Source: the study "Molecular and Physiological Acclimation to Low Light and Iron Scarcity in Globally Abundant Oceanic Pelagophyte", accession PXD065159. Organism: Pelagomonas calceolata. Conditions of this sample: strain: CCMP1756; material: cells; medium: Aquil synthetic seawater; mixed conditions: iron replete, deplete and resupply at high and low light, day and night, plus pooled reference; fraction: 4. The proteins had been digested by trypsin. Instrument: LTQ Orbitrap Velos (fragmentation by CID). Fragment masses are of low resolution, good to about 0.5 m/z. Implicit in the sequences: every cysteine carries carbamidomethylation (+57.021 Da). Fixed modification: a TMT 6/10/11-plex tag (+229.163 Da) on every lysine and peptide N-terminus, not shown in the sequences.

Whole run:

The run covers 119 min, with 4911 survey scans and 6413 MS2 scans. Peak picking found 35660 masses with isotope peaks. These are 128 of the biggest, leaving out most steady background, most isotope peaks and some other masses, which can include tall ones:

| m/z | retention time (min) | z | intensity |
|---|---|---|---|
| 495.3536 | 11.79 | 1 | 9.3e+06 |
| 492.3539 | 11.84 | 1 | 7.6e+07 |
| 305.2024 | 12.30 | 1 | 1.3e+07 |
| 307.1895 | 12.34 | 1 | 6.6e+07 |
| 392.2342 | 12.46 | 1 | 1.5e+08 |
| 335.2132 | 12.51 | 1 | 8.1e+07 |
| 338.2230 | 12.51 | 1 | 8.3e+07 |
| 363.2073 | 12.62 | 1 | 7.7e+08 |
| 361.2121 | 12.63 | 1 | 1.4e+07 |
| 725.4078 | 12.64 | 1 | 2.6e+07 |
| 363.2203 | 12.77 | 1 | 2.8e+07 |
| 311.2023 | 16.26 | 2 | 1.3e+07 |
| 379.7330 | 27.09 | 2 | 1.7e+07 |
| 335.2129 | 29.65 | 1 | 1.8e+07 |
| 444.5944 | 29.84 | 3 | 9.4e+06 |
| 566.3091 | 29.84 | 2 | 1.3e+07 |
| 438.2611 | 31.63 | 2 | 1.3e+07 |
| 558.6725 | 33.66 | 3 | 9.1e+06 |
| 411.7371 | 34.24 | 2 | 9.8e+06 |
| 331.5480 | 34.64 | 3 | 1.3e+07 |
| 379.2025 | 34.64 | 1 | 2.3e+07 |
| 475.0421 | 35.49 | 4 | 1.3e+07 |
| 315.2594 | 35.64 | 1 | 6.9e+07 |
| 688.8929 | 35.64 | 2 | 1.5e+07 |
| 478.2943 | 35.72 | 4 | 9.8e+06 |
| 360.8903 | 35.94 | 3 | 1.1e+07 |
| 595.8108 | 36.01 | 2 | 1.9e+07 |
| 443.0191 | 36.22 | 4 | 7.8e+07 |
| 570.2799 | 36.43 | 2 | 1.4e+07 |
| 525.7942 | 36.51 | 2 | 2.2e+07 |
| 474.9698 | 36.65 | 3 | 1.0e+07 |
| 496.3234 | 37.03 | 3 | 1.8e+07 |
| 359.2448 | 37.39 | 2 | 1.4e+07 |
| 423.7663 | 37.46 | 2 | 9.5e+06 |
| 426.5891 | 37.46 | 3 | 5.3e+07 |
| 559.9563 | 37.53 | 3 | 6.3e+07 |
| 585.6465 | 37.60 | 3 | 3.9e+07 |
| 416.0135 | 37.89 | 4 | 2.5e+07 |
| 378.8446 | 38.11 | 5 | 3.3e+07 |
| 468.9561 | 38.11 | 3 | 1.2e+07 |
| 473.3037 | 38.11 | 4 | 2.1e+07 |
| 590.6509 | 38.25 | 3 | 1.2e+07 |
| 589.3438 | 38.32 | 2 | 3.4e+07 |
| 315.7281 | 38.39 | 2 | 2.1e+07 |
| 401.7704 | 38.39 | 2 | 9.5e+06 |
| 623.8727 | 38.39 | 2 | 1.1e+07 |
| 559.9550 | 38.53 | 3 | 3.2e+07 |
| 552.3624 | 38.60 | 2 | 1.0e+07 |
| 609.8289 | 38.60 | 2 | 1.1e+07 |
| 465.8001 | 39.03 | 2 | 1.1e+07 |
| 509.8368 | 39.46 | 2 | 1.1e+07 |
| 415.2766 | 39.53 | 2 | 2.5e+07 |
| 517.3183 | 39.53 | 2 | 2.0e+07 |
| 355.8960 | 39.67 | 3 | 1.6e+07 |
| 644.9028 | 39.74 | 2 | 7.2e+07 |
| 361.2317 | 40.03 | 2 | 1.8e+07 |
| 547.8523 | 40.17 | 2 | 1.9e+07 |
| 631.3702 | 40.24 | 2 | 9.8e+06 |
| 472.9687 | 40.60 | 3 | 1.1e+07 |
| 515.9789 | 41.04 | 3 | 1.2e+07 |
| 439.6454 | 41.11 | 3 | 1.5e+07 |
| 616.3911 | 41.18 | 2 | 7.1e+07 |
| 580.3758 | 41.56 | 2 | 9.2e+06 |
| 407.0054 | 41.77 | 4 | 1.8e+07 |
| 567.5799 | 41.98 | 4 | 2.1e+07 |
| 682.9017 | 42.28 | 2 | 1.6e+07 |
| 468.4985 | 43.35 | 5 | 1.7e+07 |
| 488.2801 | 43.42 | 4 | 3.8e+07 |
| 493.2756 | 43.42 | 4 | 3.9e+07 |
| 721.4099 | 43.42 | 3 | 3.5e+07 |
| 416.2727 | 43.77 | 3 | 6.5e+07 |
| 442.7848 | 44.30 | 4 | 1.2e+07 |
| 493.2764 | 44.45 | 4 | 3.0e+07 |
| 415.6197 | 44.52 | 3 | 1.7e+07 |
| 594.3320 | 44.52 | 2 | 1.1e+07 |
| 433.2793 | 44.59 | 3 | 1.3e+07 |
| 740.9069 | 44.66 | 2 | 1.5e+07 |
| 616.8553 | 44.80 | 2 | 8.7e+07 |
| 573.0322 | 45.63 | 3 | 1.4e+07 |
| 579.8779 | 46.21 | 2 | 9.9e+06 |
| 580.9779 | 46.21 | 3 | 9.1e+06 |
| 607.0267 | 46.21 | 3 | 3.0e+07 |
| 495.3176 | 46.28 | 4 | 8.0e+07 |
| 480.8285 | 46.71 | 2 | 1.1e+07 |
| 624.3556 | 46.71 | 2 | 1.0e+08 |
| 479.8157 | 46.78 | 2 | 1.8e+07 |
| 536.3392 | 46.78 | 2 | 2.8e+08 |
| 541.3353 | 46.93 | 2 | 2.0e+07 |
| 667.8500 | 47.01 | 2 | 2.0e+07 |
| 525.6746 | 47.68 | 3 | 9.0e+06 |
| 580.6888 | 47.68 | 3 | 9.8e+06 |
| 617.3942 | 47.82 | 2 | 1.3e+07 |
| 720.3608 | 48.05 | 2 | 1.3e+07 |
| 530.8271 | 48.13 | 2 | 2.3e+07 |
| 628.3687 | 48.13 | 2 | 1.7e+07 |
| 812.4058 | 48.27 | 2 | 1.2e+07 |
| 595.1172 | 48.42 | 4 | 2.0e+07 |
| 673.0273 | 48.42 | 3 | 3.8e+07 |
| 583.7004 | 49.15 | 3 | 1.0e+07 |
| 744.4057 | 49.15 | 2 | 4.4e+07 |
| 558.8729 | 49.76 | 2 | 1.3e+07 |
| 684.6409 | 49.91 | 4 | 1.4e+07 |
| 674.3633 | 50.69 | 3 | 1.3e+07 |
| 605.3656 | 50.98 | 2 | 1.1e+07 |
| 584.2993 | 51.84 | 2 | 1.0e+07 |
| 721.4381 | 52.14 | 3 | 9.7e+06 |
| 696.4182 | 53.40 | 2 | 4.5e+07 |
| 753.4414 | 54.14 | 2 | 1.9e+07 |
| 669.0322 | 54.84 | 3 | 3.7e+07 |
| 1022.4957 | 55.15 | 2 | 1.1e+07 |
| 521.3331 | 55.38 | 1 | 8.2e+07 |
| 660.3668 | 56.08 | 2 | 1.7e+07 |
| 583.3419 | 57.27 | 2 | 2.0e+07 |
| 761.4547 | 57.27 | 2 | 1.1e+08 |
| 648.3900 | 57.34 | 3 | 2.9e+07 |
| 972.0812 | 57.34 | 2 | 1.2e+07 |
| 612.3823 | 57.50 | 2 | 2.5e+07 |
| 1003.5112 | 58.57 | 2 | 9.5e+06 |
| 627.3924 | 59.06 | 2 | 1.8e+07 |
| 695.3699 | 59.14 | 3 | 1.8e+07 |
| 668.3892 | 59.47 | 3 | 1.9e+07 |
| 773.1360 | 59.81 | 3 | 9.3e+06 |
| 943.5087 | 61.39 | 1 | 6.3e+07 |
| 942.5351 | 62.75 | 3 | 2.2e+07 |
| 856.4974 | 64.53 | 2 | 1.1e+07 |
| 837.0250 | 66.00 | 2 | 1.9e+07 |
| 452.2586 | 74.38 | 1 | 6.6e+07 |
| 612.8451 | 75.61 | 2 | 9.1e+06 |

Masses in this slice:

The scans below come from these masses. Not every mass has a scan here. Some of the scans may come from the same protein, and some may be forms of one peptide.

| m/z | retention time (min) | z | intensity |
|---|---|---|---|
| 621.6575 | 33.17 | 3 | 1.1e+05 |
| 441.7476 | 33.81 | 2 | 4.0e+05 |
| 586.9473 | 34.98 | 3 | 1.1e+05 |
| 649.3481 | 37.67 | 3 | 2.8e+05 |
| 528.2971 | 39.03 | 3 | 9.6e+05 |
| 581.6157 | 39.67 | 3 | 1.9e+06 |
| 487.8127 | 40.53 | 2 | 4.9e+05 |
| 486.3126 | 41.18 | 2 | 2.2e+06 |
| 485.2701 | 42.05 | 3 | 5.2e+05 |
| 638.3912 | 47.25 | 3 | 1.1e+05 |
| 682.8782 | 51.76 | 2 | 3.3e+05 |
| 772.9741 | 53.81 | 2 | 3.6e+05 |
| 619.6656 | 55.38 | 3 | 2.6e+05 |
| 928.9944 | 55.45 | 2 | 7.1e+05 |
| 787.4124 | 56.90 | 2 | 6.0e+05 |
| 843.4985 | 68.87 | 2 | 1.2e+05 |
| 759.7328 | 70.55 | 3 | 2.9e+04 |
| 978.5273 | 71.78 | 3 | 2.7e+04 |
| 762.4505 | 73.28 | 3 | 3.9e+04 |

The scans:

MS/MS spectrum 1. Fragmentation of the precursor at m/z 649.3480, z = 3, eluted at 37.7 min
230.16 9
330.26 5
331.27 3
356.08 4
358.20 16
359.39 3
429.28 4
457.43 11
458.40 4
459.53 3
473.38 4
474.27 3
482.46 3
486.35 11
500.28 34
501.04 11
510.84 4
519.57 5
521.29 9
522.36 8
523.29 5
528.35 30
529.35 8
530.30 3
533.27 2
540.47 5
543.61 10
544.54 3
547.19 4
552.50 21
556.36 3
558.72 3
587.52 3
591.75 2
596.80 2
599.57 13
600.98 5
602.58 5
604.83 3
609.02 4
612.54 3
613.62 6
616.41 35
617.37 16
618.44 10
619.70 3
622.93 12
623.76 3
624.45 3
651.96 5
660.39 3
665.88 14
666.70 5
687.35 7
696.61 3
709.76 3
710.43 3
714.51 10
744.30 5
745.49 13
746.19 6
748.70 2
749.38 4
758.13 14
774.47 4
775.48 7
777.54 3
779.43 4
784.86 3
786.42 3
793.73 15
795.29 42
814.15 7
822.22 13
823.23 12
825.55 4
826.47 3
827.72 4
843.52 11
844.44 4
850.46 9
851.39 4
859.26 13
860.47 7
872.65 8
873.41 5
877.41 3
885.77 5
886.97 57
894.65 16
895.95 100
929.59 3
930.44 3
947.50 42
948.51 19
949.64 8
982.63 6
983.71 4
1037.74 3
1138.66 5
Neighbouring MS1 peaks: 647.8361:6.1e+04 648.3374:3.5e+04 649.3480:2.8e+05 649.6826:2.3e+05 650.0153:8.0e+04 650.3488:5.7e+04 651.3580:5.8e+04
Rank 1: QVAVSERPYAPSAGER
Match confidence: secure
Fragment assignments: a1 = 330.26 | b1 = 358.20 | b1 M+1 = 359.39 | b2 = 457.43 | b2 M+1 = 458.40 | a3 or b7++ = 500.28 | b3 = 528.35 | b3 M+1 = 529.35 | y10++ = 552.50 | y6 = 616.41 | y6 M+1 = 617.37 | y12++ = 660.39 | b10++ = 665.88 | y7 = 687.35 | b5 = 714.51 | y14++ = 745.49 | b12++ = 758.13 | b13++ = 793.73 | y15++ = 795.29 | b14++ = 822.22 | b6 = 843.52 | b6 M+1 = 844.44 | y8 = 850.46 | y8 M+1 = 851.39 | y9 = 947.50 | y9 M+1 = 948.51 | b7-NH3 = 982.63 | b7-NH3 M+1 = 983.71

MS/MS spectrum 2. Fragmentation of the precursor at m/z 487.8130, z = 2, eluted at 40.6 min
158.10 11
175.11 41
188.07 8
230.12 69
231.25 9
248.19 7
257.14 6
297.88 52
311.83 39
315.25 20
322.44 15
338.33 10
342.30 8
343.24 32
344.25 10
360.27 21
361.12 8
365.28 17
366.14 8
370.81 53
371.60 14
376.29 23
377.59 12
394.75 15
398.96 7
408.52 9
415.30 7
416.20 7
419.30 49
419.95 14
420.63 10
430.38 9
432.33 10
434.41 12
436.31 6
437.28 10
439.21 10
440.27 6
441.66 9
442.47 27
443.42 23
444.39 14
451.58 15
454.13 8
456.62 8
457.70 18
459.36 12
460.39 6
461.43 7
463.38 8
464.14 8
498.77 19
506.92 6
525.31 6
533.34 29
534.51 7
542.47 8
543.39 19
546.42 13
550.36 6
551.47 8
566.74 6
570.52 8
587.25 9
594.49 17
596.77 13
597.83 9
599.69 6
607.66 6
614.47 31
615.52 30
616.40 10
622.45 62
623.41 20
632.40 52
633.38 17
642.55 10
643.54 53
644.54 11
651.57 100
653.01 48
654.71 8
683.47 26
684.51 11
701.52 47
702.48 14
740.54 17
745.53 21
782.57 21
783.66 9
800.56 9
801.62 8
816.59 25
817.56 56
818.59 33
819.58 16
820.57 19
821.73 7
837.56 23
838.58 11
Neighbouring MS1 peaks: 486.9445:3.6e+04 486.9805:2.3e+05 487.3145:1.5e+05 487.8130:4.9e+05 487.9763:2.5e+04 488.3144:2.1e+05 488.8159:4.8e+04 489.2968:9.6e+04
Rank 1: IVTASVR
Match confidence: probable
Fragment assignments: y1-NH3 = 158.10 | y1 = 175.11 | y2-NH3 = 257.14 | a1 = 315.25 | b1 = 343.24 | y4-NH3 = 415.30 | y4 = 432.33 | b2 = 442.47 | b3-H2O = 525.31 | y5 = 533.34 | y5 M+1 = 534.51 | b3 = 543.39 | b4 = 614.47 | y6 = 632.40 | y6 M+1 = 633.38 | b5-H2O = 683.47 | b5-H2O M+1 = 684.51 | b5 = 701.52 | b5 M+1 = 702.48 | b6-H2O = 782.57 | b6-H2O M+1 = 783.66 | b6 = 800.56

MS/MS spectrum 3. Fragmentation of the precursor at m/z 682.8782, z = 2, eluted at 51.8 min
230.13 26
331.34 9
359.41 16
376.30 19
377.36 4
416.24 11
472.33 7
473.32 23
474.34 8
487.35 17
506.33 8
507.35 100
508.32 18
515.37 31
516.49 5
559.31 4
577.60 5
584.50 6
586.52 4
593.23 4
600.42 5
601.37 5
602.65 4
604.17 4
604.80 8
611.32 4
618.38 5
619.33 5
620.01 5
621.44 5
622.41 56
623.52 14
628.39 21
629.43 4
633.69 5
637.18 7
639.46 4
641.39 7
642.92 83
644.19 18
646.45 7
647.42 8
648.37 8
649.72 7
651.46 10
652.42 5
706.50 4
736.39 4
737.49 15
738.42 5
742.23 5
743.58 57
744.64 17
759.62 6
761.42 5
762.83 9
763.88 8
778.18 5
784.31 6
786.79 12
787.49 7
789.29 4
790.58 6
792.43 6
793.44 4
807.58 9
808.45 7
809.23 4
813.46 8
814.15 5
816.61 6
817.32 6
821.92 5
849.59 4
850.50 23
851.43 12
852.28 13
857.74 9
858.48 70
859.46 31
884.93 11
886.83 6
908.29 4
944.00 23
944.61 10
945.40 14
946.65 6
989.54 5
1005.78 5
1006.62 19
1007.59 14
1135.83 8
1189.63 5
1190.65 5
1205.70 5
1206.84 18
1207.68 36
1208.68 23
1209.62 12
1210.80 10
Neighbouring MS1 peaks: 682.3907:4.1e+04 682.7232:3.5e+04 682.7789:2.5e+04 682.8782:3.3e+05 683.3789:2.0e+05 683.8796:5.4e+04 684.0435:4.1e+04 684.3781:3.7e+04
Rank 1: EGVLDDMK
Match confidence: secure
Fragment assignments: a1 = 331.34 | b1 = 359.41 | y1 = 376.30 | y1 M+1 = 377.36 | b2 = 416.24 | a3 = 487.35 | y2 = 507.35 | y2 M+1 = 508.32 | b3 = 515.37 | b3 M+1 = 516.49 | a4 = 600.42 | y3 = 622.41 | y3 M+1 = 623.52 | b4 = 628.39 | b4 M+1 = 629.43 | y4 = 737.49 | y4 M+1 = 738.42 | b5 = 743.58 | b5 M+1 = 744.64 | y5 = 850.50 | y5 M+1 = 851.43 | b6 = 858.48 | b6 M+1 = 859.46 | y7 = 1006.62 | y7 M+1 = 1007.59

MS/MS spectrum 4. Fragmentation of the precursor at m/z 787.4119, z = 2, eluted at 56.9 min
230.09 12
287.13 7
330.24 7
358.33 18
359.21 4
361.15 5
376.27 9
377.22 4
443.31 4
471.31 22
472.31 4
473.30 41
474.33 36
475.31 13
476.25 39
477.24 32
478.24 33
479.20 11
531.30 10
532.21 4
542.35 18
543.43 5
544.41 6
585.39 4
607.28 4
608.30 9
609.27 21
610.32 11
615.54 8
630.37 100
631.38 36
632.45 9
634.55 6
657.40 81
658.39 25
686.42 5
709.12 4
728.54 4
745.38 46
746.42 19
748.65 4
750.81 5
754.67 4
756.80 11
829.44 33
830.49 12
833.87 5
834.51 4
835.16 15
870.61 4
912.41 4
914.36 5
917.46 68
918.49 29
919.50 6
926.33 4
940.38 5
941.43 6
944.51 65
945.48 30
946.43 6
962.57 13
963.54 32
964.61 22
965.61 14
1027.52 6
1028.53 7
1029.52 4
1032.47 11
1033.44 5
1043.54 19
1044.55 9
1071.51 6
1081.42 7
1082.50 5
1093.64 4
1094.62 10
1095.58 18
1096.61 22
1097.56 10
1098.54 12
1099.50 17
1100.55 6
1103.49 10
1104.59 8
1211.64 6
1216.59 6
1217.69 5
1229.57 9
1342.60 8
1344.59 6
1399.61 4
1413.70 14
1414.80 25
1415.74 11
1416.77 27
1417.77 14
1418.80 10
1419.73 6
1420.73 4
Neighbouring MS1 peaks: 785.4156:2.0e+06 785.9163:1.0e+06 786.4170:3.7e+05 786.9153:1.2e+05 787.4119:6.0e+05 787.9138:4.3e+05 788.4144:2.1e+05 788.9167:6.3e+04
Rank 1: GALADGDDVWIGR
Match confidence: secure
Fragment assignments: b1 = 287.13 | a2 = 330.24 | b2 = 358.33 | b2 M+1 = 359.21 | a3 = 443.31 | b3 = 471.31 | b3 M+1 = 472.31 | y4 = 531.30 | y4 M+1 = 532.21 | b4 = 542.35 | b4 M+1 = 543.43 | y11++ = 609.27 | y5 = 630.37 | y5 M+1 = 631.38 | b5 = 657.40 | b5 M+1 = 658.39 | a6 = 686.42 | y6 = 745.38 | y6 M+1 = 746.42 | b7 = 829.44 | b7 M+1 = 830.49 | y8 = 917.46 | y8 M+1 = 918.49 | b8 = 944.51 | b8 M+1 = 945.48 | y9 = 1032.47 | y9 M+1 = 1033.44 | b9 = 1043.54 | b9 M+1 = 1044.55 | y10 = 1103.49 | y10 M+1 = 1104.59 | b10-H2O = 1211.64 | y11 = 1216.59 | y11 M+1 = 1217.69 | b10 = 1229.57 | b11 = 1342.60 | b12 = 1399.61

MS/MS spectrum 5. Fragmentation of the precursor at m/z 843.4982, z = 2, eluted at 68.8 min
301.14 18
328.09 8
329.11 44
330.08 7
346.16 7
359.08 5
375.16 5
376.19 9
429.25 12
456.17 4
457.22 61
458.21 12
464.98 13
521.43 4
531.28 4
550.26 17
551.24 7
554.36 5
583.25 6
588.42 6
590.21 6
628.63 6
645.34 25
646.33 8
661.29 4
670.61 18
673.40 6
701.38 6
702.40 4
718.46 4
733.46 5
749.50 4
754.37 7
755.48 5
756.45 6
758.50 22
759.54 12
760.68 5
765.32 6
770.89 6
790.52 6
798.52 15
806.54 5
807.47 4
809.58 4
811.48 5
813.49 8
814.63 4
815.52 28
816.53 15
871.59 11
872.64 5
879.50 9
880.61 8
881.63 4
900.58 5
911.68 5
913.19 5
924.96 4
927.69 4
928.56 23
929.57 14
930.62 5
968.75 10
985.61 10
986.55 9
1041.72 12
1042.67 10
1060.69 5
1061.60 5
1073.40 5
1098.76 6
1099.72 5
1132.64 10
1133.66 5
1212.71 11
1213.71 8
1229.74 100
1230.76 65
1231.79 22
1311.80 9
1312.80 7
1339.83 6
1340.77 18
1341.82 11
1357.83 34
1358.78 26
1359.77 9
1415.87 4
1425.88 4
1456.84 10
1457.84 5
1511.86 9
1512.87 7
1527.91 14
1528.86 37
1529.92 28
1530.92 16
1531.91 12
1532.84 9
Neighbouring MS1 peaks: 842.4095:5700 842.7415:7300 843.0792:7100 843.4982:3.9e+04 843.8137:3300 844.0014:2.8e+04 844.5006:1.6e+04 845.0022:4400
Rank 1: VQPFNLLGGGVLSR
Match confidence: secure
Fragment assignments: a1 = 301.14 | b1 = 329.11 | y3 = 375.16 | a2 = 429.25 | b2 = 457.22 | b2 M+1 = 458.21 | y5 = 531.28 | b3 = 554.36 | y6 = 588.42 | y7 = 645.34 | y7 M+1 = 646.33 | y13-H2O++ = 670.61 | a4 = 673.40 | b4 = 701.38 | y8 = 758.50 | y8 M+1 = 759.54 | b5-NH3 = 798.52 | b5 = 815.52 | b5 M+1 = 816.53 | y9 = 871.59 | y9 M+1 = 872.64 | a6 = 900.58 | b6-NH3 = 911.68 | b6 = 928.56 | b6 M+1 = 929.57 | y10 = 985.61 | b7 = 1041.72 | b7 M+1 = 1042.67 | b8 = 1098.76 | b8 M+1 = 1099.72 | y11 = 1132.64 | y11 M+1 = 1133.66 | b10 = 1212.71 | b10 M+1 = 1213.71 | y12 = 1229.74 | y12 M+1 = 1230.76 | b11 = 1311.80 | b11 M+1 = 1312.80 | y13-H2O = 1339.83 | y13-NH3 = 1340.77 | y13-NH3 M+1 = 1341.82 | y13 = 1357.83 | y13 M+1 = 1358.78 | b13 = 1511.86 | b13 M+1 = 1512.87

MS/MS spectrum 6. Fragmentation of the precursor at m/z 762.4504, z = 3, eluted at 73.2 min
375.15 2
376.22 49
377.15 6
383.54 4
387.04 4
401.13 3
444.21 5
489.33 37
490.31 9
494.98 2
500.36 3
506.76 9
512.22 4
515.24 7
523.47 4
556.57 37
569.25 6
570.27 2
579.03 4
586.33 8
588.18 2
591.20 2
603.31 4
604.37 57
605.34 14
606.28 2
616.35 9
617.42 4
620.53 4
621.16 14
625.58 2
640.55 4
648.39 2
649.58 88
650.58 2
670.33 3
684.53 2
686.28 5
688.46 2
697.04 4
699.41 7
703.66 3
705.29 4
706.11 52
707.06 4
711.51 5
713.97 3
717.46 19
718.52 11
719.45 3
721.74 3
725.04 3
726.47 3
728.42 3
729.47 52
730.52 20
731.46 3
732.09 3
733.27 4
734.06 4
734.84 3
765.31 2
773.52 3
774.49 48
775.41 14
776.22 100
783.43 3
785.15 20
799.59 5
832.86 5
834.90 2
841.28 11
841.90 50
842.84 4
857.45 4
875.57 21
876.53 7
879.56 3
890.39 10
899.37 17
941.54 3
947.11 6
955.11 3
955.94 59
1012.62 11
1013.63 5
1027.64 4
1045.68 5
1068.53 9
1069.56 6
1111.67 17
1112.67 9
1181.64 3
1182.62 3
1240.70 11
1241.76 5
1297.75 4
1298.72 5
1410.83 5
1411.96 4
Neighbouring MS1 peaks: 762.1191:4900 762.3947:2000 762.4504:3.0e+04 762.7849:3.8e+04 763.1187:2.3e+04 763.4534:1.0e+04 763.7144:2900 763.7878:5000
Rank 1: TIATLPDAVEGLTGLDLK
Match confidence: secure
Fragment assignments: y1 = 376.22 | y1 M+1 = 377.15 | b2 = 444.21 | y2 = 489.33 | y2 M+1 = 490.31 | b8++ = 506.76 | b9++ = 556.57 | y3-H2O = 586.33 | y3 = 604.37 | y3 M+1 = 605.34 | b4 = 616.35 | b4 M+1 = 617.42 | b10++ = 621.16 | b11++ = 649.58 | y4-H2O = 699.41 | b12++ = 706.11 | y4 = 717.46 | y4 M+1 = 718.52 | b5 = 729.47 | y5 = 774.49 | y5 M+1 = 775.41 | b14-H2O++ = 776.22 | b14++ = 785.15 | b15++ = 841.90 | y6 = 875.57 | y6 M+1 = 876.53 | b16++ = 899.37 | b7 = 941.54 | b17++ = 955.94 | b8 = 1012.62 | b8 M+1 = 1013.63 | y8-H2O = 1027.64 | y8 = 1045.68 | b9 = 1111.67 | b9 M+1 = 1112.67 | b10 = 1240.70 | b10 M+1 = 1241.76 | b11 = 1297.75 | b12 = 1410.83 | b12 M+1 = 1411.96

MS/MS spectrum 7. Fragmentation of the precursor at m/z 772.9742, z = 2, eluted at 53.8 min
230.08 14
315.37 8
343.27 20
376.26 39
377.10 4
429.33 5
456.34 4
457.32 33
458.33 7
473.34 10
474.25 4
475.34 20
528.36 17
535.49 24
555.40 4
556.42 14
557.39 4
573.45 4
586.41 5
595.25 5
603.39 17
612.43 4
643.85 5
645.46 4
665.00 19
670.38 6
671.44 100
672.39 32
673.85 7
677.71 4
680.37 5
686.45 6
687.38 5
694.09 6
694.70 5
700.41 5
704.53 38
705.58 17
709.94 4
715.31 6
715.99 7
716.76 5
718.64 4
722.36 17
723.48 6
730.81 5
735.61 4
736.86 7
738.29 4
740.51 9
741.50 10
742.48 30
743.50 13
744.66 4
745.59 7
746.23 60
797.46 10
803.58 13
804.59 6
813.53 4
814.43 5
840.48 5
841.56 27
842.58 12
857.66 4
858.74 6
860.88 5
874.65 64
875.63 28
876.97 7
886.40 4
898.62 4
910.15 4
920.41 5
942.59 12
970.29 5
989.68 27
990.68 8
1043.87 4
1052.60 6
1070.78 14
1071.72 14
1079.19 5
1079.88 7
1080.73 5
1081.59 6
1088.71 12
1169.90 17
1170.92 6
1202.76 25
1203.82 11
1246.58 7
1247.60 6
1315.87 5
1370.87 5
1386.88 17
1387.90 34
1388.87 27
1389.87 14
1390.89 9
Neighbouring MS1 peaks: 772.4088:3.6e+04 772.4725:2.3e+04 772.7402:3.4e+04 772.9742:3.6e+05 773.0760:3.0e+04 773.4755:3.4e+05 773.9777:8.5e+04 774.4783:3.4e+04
Rank 1: LNVDAVTQVK
Match confidence: secure
Fragment assignments: a1 = 315.37 | b1 = 343.27 | y1 = 376.26 | y1 M+1 = 377.10 | a2 = 429.33 | b2 = 457.32 | y2 = 475.34 | a3 = 528.36 | b3 = 556.42 | b3 M+1 = 557.39 | y3-NH3 = 586.41 | y3 = 603.39 | b4 = 671.44 | b4 M+1 = 672.39 | y4-H2O = 686.45 | y4 = 704.53 | y4 M+1 = 705.58 | b5 = 742.48 | b5 M+1 = 743.50 | y5 = 803.58 | y5 M+1 = 804.59 | a6 = 813.53 | b6 = 841.56 | b6 M+1 = 842.58 | y6-NH3 = 857.66 | y6 = 874.65 | y6 M+1 = 875.63 | b7 = 942.59 | y7 = 989.68 | y7 M+1 = 990.68 | b8-H2O = 1052.60 | b8 or y8-H2O = 1070.78 | y8 = 1088.71 | y9 = 1202.76 | y9 M+1 = 1203.82

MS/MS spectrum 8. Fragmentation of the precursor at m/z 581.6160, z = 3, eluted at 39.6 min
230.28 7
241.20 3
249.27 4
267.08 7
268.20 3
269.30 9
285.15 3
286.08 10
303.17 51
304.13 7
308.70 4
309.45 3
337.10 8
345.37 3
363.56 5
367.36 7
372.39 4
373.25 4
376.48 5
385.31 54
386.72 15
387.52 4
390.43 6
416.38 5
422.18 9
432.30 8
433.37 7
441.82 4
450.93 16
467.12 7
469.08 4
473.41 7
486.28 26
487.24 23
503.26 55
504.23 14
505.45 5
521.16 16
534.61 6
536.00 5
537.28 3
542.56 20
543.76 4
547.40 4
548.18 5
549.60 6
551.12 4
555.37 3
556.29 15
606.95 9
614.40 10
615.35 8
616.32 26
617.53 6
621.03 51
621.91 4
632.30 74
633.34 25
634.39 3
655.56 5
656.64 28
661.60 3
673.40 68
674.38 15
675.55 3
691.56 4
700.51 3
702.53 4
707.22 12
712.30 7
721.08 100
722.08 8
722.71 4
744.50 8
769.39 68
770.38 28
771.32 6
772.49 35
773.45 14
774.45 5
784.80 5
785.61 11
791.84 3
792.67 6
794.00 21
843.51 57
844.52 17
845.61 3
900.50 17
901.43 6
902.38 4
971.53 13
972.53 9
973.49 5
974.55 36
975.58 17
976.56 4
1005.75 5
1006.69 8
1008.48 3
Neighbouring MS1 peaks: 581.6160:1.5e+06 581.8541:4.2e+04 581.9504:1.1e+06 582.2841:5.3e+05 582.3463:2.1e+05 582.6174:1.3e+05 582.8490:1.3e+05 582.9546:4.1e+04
Rank 1: DAAEGVAMHEAEQR
Match confidence: secure
Fragment assignments: y2 = 303.17 | y6++ = 385.31 | b7++ = 422.18 | y3 = 432.30 | y7++ = 450.93 | y8++ or y4-NH3 = 486.28 | y4 = 503.26 | y4 M+1 = 504.23 | b9++ = 556.29 | y5-H2O = 614.40 | b4 = 616.32 | b10++ = 621.03 | y5 = 632.30 | y5 M+1 = 633.34 | b11++ = 656.64 | b5 = 673.40 | b5 M+1 = 674.38 | b12++ = 721.08 | y6 = 769.39 | y6 M+1 = 770.38 | b6 = 772.49 | b6 M+1 = 773.45 | b7 = 843.51 | b7 M+1 = 844.52 | y7 = 900.50 | y7 M+1 = 901.43 | y8 = 971.53 | y8 M+1 = 972.53 | b8 = 974.55 | b8 M+1 = 975.58

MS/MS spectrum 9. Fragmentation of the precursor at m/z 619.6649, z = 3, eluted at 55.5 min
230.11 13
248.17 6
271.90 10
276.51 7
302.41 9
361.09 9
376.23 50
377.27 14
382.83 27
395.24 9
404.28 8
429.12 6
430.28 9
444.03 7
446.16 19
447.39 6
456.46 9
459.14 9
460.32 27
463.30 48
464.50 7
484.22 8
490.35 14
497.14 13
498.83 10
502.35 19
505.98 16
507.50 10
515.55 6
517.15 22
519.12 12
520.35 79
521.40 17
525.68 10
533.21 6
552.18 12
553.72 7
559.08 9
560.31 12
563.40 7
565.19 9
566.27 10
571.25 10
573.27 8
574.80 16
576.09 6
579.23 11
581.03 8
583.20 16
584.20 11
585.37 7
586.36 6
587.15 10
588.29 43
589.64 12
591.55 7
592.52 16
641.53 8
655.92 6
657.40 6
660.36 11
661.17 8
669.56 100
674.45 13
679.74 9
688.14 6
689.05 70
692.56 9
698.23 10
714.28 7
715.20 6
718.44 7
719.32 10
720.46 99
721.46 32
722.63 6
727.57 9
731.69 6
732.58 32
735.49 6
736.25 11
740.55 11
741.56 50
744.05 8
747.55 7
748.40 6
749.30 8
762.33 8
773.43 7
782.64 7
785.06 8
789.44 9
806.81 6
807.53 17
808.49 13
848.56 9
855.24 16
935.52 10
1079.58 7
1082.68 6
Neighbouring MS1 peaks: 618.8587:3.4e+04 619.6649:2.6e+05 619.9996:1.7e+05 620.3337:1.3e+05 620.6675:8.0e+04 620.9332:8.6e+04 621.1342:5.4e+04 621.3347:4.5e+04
Rank 1: MVFISQDDATGSK
Match confidence: secure
Fragment assignments: y1 = 376.23 | y1 M+1 = 377.27 | b2 = 460.32 | y2 = 463.30 | y3-H2O = 502.35 | y3 = 520.35 | y3 M+1 = 521.40 | y8++ or b7++ = 525.68 | b10-H2O++ = 660.36 | b10++ = 669.56 | y5-H2O = 674.45 | b11-H2O++ = 689.05 | y5 or a4 = 692.56 | b4 = 720.46 | b4 M+1 = 721.46 | b12-H2O++ = 732.58 | b12++ = 741.56 | b5-H2O or y6-H2O = 789.44 | b5 or y6 = 807.53 | b6 = 935.52

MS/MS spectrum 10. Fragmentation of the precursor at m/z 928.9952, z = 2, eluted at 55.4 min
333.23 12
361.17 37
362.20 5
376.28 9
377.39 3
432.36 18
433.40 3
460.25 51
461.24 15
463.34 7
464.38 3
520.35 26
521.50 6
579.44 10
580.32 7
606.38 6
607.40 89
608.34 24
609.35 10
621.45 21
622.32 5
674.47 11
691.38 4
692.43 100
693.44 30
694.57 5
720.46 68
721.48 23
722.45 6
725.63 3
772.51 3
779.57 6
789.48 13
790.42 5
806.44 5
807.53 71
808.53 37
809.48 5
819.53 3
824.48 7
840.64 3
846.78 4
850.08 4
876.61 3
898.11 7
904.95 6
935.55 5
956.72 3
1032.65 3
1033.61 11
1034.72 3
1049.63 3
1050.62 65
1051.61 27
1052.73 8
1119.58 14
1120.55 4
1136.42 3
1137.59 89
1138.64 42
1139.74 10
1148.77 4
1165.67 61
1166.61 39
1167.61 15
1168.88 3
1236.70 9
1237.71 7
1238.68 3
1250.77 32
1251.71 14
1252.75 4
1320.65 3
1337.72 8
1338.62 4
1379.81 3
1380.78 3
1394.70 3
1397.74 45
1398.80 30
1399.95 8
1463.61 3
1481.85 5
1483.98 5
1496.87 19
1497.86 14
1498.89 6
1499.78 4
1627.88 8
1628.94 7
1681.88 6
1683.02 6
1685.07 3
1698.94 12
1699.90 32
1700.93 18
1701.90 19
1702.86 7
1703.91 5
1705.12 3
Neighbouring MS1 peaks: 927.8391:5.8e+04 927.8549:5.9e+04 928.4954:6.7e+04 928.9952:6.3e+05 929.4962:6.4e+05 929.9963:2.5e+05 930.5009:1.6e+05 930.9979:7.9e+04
Same neutral mass as scan 9, in a different charge state and at about the same time. Shared peaks include scan 9's b2, b4, b6, y1, y2 and y3.
Rank 1: MVFISQDDATGSK
Match confidence: secure
Fragment assignments: a1 = 333.23 | b1 = 361.17 | b1 M+1 = 362.20 | y1 = 376.28 | y1 M+1 = 377.39 | a2 = 432.36 | b2 = 460.25 | b2 M+1 = 461.24 | y2 = 463.34 | y2 M+1 = 464.38 | y3 = 520.35 | y3 M+1 = 521.50 | a3 = 579.44 | b3 = 607.40 | b3 M+1 = 608.34 | y4 = 621.45 | y4 M+1 = 622.32 | y5-H2O = 674.47 | y5 = 692.43 | y5 M+1 = 693.44 | b4 = 720.46 | b4 M+1 = 721.48 | a5 = 779.57 | b5-H2O or y6-H2O = 789.48 | y6 or b5 = 807.53 | b6 = 935.55 | b7-NH3 = 1033.61 | b7-NH3 M+1 = 1034.72 | y8 = 1050.62 | y8 M+1 = 1051.61 | y9-H2O = 1119.58 | y9 = 1137.59 | y9 M+1 = 1138.64 | b8 = 1165.67 | b8 M+1 = 1166.61 | b9 = 1236.70 | b9 M+1 = 1237.71 | y10 = 1250.77 | y10 M+1 = 1251.71 | b10-NH3 = 1320.65 | b10 = 1337.72 | b10 M+1 = 1338.62 | y11-H2O = 1379.81 | b11 = 1394.70 | y11 = 1397.74 | y11 M+1 = 1398.80 | b12 = 1481.85 | y12 = 1496.87 | y12 M+1 = 1497.86

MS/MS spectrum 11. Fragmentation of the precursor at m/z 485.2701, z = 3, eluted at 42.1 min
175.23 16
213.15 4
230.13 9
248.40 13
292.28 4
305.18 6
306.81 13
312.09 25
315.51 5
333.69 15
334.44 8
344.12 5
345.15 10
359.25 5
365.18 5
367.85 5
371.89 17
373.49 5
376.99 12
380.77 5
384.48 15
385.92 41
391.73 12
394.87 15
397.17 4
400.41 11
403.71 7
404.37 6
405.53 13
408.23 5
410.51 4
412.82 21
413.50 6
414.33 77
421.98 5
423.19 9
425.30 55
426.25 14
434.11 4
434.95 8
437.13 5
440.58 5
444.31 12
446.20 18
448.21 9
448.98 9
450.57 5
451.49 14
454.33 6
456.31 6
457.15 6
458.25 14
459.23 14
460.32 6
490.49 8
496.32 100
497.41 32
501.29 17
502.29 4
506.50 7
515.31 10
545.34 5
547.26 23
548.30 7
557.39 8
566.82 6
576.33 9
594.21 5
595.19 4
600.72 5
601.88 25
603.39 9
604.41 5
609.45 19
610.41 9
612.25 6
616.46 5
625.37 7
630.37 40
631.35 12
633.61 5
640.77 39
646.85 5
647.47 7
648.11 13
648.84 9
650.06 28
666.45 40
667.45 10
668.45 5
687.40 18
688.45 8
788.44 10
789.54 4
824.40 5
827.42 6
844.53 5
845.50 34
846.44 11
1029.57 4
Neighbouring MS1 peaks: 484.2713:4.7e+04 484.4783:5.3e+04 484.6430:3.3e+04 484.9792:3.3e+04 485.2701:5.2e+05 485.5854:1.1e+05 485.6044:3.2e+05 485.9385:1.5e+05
Rank 1: DVGEGTGLALHR
Match confidence: secure
Fragment assignments: y1 = 175.23 | y2 = 312.09 | y6++ = 333.69 | b1 = 345.15 | y7++ = 384.48 | b6-H2O++ = 385.92 | b6++ = 394.87 | y3-NH3 = 408.23 | y8++ = 412.82 | b7-H2O++ = 414.33 | b7++ = 423.19 | y3 = 425.30 | b2 = 444.31 | y4 = 496.32 | y4 M+1 = 497.41 | b3 = 501.29 | b3 M+1 = 502.29 | b9++ = 515.31 | y5 = 609.45 | y5 M+1 = 610.41 | b4 = 630.37 | b4 M+1 = 631.35 | b11++ = 640.77 | y6 = 666.45 | y6 M+1 = 667.45 | b5 = 687.40 | b5 M+1 = 688.45 | b6 = 788.44 | b6 M+1 = 789.54 | b7-H2O = 827.42 | b7 = 845.50 | b7 M+1 = 846.44 | b9 = 1029.57

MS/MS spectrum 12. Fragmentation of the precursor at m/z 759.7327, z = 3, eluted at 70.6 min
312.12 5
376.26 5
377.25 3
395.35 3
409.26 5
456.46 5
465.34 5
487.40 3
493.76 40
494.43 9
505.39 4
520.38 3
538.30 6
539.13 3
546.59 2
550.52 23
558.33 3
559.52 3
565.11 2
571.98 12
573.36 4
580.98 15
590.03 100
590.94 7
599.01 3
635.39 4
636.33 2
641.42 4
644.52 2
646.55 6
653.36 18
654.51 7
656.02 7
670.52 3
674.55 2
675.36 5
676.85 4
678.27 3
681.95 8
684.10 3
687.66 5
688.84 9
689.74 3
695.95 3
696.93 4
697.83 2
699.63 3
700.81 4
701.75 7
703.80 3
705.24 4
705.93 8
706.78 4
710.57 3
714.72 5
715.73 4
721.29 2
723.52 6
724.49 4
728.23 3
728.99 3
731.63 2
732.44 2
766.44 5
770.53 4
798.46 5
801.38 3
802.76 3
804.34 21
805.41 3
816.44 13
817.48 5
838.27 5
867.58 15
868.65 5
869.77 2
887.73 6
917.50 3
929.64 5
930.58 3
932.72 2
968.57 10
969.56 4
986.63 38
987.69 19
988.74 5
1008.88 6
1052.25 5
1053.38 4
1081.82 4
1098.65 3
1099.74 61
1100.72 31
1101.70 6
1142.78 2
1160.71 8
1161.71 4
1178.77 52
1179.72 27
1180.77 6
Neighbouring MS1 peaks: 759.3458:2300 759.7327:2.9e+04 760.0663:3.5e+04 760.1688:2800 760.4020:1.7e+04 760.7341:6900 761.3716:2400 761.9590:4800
Rank 1: EQAEELGIPLTTLDEFSR
Match confidence: secure
Fragment assignments: y3 = 409.26 | b2 = 487.40 | y4-H2O = 520.38 | y4 = 538.30 | y4 M+1 = 539.13 | b8++ = 550.52 | b3 = 558.33 | y10-H2O++ = 580.98 | y10++ = 590.03 | y5-H2O = 635.39 | y5 = 653.36 | y5 M+1 = 654.51 | b11++ = 705.93 | y6 = 766.44 | b5-H2O = 798.46 | b13-H2O++ = 804.34 | b5 = 816.44 | b5 M+1 = 817.48 | y7 = 867.58 | y7 M+1 = 868.65 | b6 = 929.64 | b6 M+1 = 930.58 | y8 = 968.57 | b7 = 986.63 | b7 M+1 = 987.69 | b8 = 1099.74 | b8 M+1 = 1100.72 | y10-H2O = 1160.71 | y10 = 1178.77 | y10 M+1 = 1179.72

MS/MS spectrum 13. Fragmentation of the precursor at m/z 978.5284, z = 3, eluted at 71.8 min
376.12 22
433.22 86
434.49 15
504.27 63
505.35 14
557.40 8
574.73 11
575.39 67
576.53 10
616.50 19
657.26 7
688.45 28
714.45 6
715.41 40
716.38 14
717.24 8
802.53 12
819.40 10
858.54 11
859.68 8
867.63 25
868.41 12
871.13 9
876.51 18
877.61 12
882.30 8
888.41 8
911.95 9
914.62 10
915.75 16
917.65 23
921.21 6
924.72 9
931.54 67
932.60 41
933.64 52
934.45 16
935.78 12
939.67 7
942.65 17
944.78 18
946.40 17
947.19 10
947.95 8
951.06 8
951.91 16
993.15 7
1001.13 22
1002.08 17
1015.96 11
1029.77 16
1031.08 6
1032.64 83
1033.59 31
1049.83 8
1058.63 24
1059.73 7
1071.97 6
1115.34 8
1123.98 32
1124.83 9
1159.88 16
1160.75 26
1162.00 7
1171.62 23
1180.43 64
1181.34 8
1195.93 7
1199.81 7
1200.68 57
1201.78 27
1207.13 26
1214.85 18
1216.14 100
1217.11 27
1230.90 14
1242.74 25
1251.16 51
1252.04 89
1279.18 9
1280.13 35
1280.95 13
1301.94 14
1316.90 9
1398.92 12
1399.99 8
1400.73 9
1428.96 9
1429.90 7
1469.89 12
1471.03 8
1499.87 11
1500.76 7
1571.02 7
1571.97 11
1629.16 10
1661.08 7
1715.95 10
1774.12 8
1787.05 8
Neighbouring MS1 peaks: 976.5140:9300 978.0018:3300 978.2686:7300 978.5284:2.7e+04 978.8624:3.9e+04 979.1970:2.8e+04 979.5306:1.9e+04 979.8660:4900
Rank 1: ATDVVSETPAPTFDIGGLGGMLAAGK
Match confidence: secure
Fragment assignments: y2 = 433.22 | y3 = 504.27 | y3 M+1 = 505.35 | y4-H2O = 557.40 | y4 = 575.39 | y4 M+1 = 576.53 | b4 = 616.50 | y5 = 688.45 | b5 = 715.41 | b5 M+1 = 716.38 | b6 = 802.53 | y6 or y15++ = 819.40 | y7-H2O or y16-H2O++ = 858.54 | y16++ = 867.63 | y7 = 876.51 | y7 M+1 = 877.61 | b7 = 931.54 | b7 M+1 = 932.60 | y8 = 933.64 | y8 M+1 = 934.45 | y18-H2O++ = 942.65 | b17++ = 944.78 | y18++ = 951.91 | y19-H2O++ = 993.15 | b18++ = 1001.13 | b19++ = 1029.77 | b8 = 1032.64 | b8 M+1 = 1033.59 | b21++ = 1123.98 | y22++ = 1159.88 | y11 = 1160.75 | b22++ = 1180.43 | b10 = 1200.68 | b10 M+1 = 1201.78 | b24++ = 1251.16 | b25++ = 1280.13 | y16-H2O = 1715.95 | y17-H2O = 1787.05

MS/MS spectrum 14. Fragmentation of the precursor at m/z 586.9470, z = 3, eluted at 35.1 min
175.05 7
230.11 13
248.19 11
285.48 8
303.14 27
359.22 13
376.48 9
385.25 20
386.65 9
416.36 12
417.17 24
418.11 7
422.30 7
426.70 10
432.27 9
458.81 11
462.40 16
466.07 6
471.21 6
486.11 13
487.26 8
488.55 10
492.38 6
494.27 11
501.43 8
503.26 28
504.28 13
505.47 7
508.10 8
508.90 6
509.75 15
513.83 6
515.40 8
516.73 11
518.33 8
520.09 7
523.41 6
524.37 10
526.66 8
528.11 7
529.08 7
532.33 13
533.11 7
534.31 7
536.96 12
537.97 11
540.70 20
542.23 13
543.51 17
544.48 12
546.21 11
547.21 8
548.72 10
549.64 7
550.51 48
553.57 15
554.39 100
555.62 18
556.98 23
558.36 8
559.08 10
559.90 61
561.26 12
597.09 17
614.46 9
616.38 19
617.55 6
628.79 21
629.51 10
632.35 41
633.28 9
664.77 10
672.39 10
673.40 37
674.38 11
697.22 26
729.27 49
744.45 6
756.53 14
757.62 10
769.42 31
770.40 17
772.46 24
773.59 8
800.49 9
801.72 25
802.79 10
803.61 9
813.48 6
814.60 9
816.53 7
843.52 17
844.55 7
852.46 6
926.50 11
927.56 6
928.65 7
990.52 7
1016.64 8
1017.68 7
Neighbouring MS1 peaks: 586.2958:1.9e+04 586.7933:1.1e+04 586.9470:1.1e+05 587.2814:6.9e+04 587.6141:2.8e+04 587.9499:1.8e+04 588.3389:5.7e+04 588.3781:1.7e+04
Compared with scan 8, the neutral mass is about 15.99 Da heavier. Recurring here: that scan's b7, b7++, y2, y3, y4, y5, y6 and y6++. Moved by the same mass, divided by the ion's charge: that scan's b8 to 990.52, b12++ to 729.27, y7++ to 458.81.
Rank 1: DAAEGVAM[+15.9949]HEAEQR
Match confidence: secure
Fragment assignments: y1 = 175.05 | y2 = 303.14 | y6++ = 385.25 | b2 = 416.36 | b7++ = 422.30 | y3 = 432.27 | y7++ = 458.81 | y8++ = 494.27 | y4 = 503.26 | b4 = 616.38 | b4 M+1 = 617.55 | y5 = 632.35 | y5 M+1 = 633.28 | y12++ = 672.39 | b5 = 673.40 | b5 M+1 = 674.38 | b12++ = 729.27 | a6 = 744.45 | y6 = 769.42 | y6 M+1 = 770.40 | b6 = 772.46 | b6 M+1 = 773.59 | b7 = 843.52 | b7 M+1 = 844.55 | b8 = 990.52

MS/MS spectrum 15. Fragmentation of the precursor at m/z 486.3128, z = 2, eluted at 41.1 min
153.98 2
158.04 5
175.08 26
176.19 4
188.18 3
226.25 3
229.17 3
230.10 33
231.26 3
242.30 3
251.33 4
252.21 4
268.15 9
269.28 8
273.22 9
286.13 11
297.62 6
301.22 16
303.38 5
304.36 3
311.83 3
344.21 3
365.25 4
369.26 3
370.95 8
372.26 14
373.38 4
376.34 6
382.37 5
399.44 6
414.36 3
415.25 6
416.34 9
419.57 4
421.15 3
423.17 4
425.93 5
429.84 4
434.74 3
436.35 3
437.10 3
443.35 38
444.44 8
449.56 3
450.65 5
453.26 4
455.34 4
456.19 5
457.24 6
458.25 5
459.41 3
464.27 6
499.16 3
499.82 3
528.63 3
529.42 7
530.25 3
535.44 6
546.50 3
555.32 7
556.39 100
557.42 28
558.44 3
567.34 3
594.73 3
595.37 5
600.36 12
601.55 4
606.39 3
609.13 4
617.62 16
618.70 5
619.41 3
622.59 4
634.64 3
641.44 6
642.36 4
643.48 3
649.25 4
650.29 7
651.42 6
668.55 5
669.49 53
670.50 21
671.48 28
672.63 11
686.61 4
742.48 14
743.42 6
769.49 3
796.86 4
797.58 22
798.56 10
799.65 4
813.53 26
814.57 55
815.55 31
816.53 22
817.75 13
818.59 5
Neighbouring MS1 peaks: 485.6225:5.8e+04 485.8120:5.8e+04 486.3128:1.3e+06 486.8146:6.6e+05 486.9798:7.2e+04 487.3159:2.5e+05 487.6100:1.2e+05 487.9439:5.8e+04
Rank 1: AAALIQR
Match confidence: probable
Fragment assignments: y1 = 175.08 | a1 = 273.22 | y2-NH3 = 286.13 | b1 = 301.22 | b2 = 372.26 | b2 M+1 = 373.38 | y3 = 416.34 | b3 = 443.35 | b3 M+1 = 444.44 | y4 = 529.42 | b4 = 556.39 | b4 M+1 = 557.42 | y5 = 600.36 | y5 M+1 = 601.55 | b5 = 669.49 | b5 M+1 = 670.50 | y6 = 671.48 | y6 M+1 = 672.63 | b6 = 797.58 | b6 M+1 = 798.56

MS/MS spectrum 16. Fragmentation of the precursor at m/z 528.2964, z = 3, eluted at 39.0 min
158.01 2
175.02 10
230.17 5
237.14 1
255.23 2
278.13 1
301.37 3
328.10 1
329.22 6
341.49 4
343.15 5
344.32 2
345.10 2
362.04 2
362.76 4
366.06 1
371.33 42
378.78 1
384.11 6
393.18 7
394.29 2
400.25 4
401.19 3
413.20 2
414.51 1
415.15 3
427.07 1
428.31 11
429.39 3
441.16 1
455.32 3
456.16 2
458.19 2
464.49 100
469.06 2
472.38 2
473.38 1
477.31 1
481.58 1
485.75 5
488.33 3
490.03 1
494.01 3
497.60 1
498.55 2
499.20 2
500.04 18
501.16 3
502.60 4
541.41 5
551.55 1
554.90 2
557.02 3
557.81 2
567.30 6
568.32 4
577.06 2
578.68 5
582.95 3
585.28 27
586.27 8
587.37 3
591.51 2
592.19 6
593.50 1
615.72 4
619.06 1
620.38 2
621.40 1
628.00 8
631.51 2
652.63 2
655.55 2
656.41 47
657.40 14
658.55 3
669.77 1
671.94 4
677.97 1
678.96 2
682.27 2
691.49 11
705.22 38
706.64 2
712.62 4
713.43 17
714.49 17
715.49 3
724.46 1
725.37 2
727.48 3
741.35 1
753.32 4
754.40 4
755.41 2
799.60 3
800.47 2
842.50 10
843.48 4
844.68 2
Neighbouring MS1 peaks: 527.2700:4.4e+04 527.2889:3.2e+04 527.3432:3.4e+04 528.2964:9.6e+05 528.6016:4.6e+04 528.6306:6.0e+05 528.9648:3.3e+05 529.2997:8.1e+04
Rank 1: VVIDADRPSPER
Match confidence: secure
Fragment assignments: y1 = 175.02 | b1 = 329.22 | y6++ = 371.33 | b2 = 428.31 | b2 M+1 = 429.39 | y8++ = 464.49 | y4 = 488.33 | b7++ = 500.04 | b3 = 541.41 | y5-H2O = 567.30 | y5 = 585.28 | y5 M+1 = 586.27 | y11++ = 628.00 | b4 = 656.41 | b4 M+1 = 657.40 | b11++ = 705.22 | b5 = 727.48 | b6 = 842.50 | b6 M+1 = 843.48

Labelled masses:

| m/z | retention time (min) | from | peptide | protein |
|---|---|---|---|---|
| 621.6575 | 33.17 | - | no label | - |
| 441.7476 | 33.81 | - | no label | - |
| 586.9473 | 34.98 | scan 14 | DAAEGVAM[+15.9949]HEAEQR | Band 7 domain-containing protein (A0A7S3ZP35) |
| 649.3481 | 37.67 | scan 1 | QVAVSERPYAPSAGER | Calmodulin (A0A8J2SQT3) |
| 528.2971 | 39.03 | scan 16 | VVIDADRPSPER | Calmodulin (A0A8J2SQT3) |
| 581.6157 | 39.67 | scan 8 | DAAEGVAMHEAEQR | Band 7 domain-containing protein (A0A7S3ZP35) |
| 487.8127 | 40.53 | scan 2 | IVTASVR | Calmodulin (A0A8J2SQT3) |
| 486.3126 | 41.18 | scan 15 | AAALIQR | Band 7 domain-containing protein (A0A7S3ZP35) |
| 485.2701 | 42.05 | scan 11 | DVGEGTGLALHR | Calmodulin (A0A8J2SQT3) |
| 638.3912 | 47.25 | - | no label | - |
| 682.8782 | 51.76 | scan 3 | EGVLDDMK | Band 7 domain-containing protein (A0A7S3ZP35) |
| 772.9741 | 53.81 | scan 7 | LNVDAVTQVK | Band 7 domain-containing protein (A0A7S3ZP35) |
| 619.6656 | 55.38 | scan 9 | MVFISQDDATGSK | Band 7 domain-containing protein (A0A7S3ZP35) |
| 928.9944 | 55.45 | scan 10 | MVFISQDDATGSK | Band 7 domain-containing protein (A0A7S3ZP35) |
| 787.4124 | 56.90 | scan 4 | GALADGDDVWIGR | Calmodulin (A0A8J2SQT3) |
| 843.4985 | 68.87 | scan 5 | VQPFNLLGGGVLSR | Calmodulin (A0A8J2SQT3) |
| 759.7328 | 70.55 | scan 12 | EQAEELGIPLTTLDEFSR | ribose-5-phosphate isomerase (A0A7S4E9G0) |
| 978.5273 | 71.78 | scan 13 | ATDVVSETPAPTFDIGGLGGMLAAGK | Limiting CO2-inducible protein B/C beta carbonyic anhydrase domain-containing protein (A0A7S4EAG6) |
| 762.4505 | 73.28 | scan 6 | TIATLPDAVEGLTGLDLK | Band 7 domain-containing protein (A0A7S3ZP35) |

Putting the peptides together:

- Scans 1, 2, 4, 5, 11 and 16: 6 peptides of Calmodulin (PECAL_4P27440, A0A8J2SQT3). These scans cover residues 1917-1928, 2170-2183, 10277-10288, 10922-10928, 12268-12280 and 17904-17919 of its 18757 residues.
- Scans 3, 6, 7, 8, 9, 10, 14 and 15: 6 peptides of Band 7 domain-containing protein (PCAL00307_LOCUS4880, A0A7S3ZP35). These scans cover residues 63-72, 144-151, 186-199, 280-286, 425-437 and 445-462 of its 471 residues.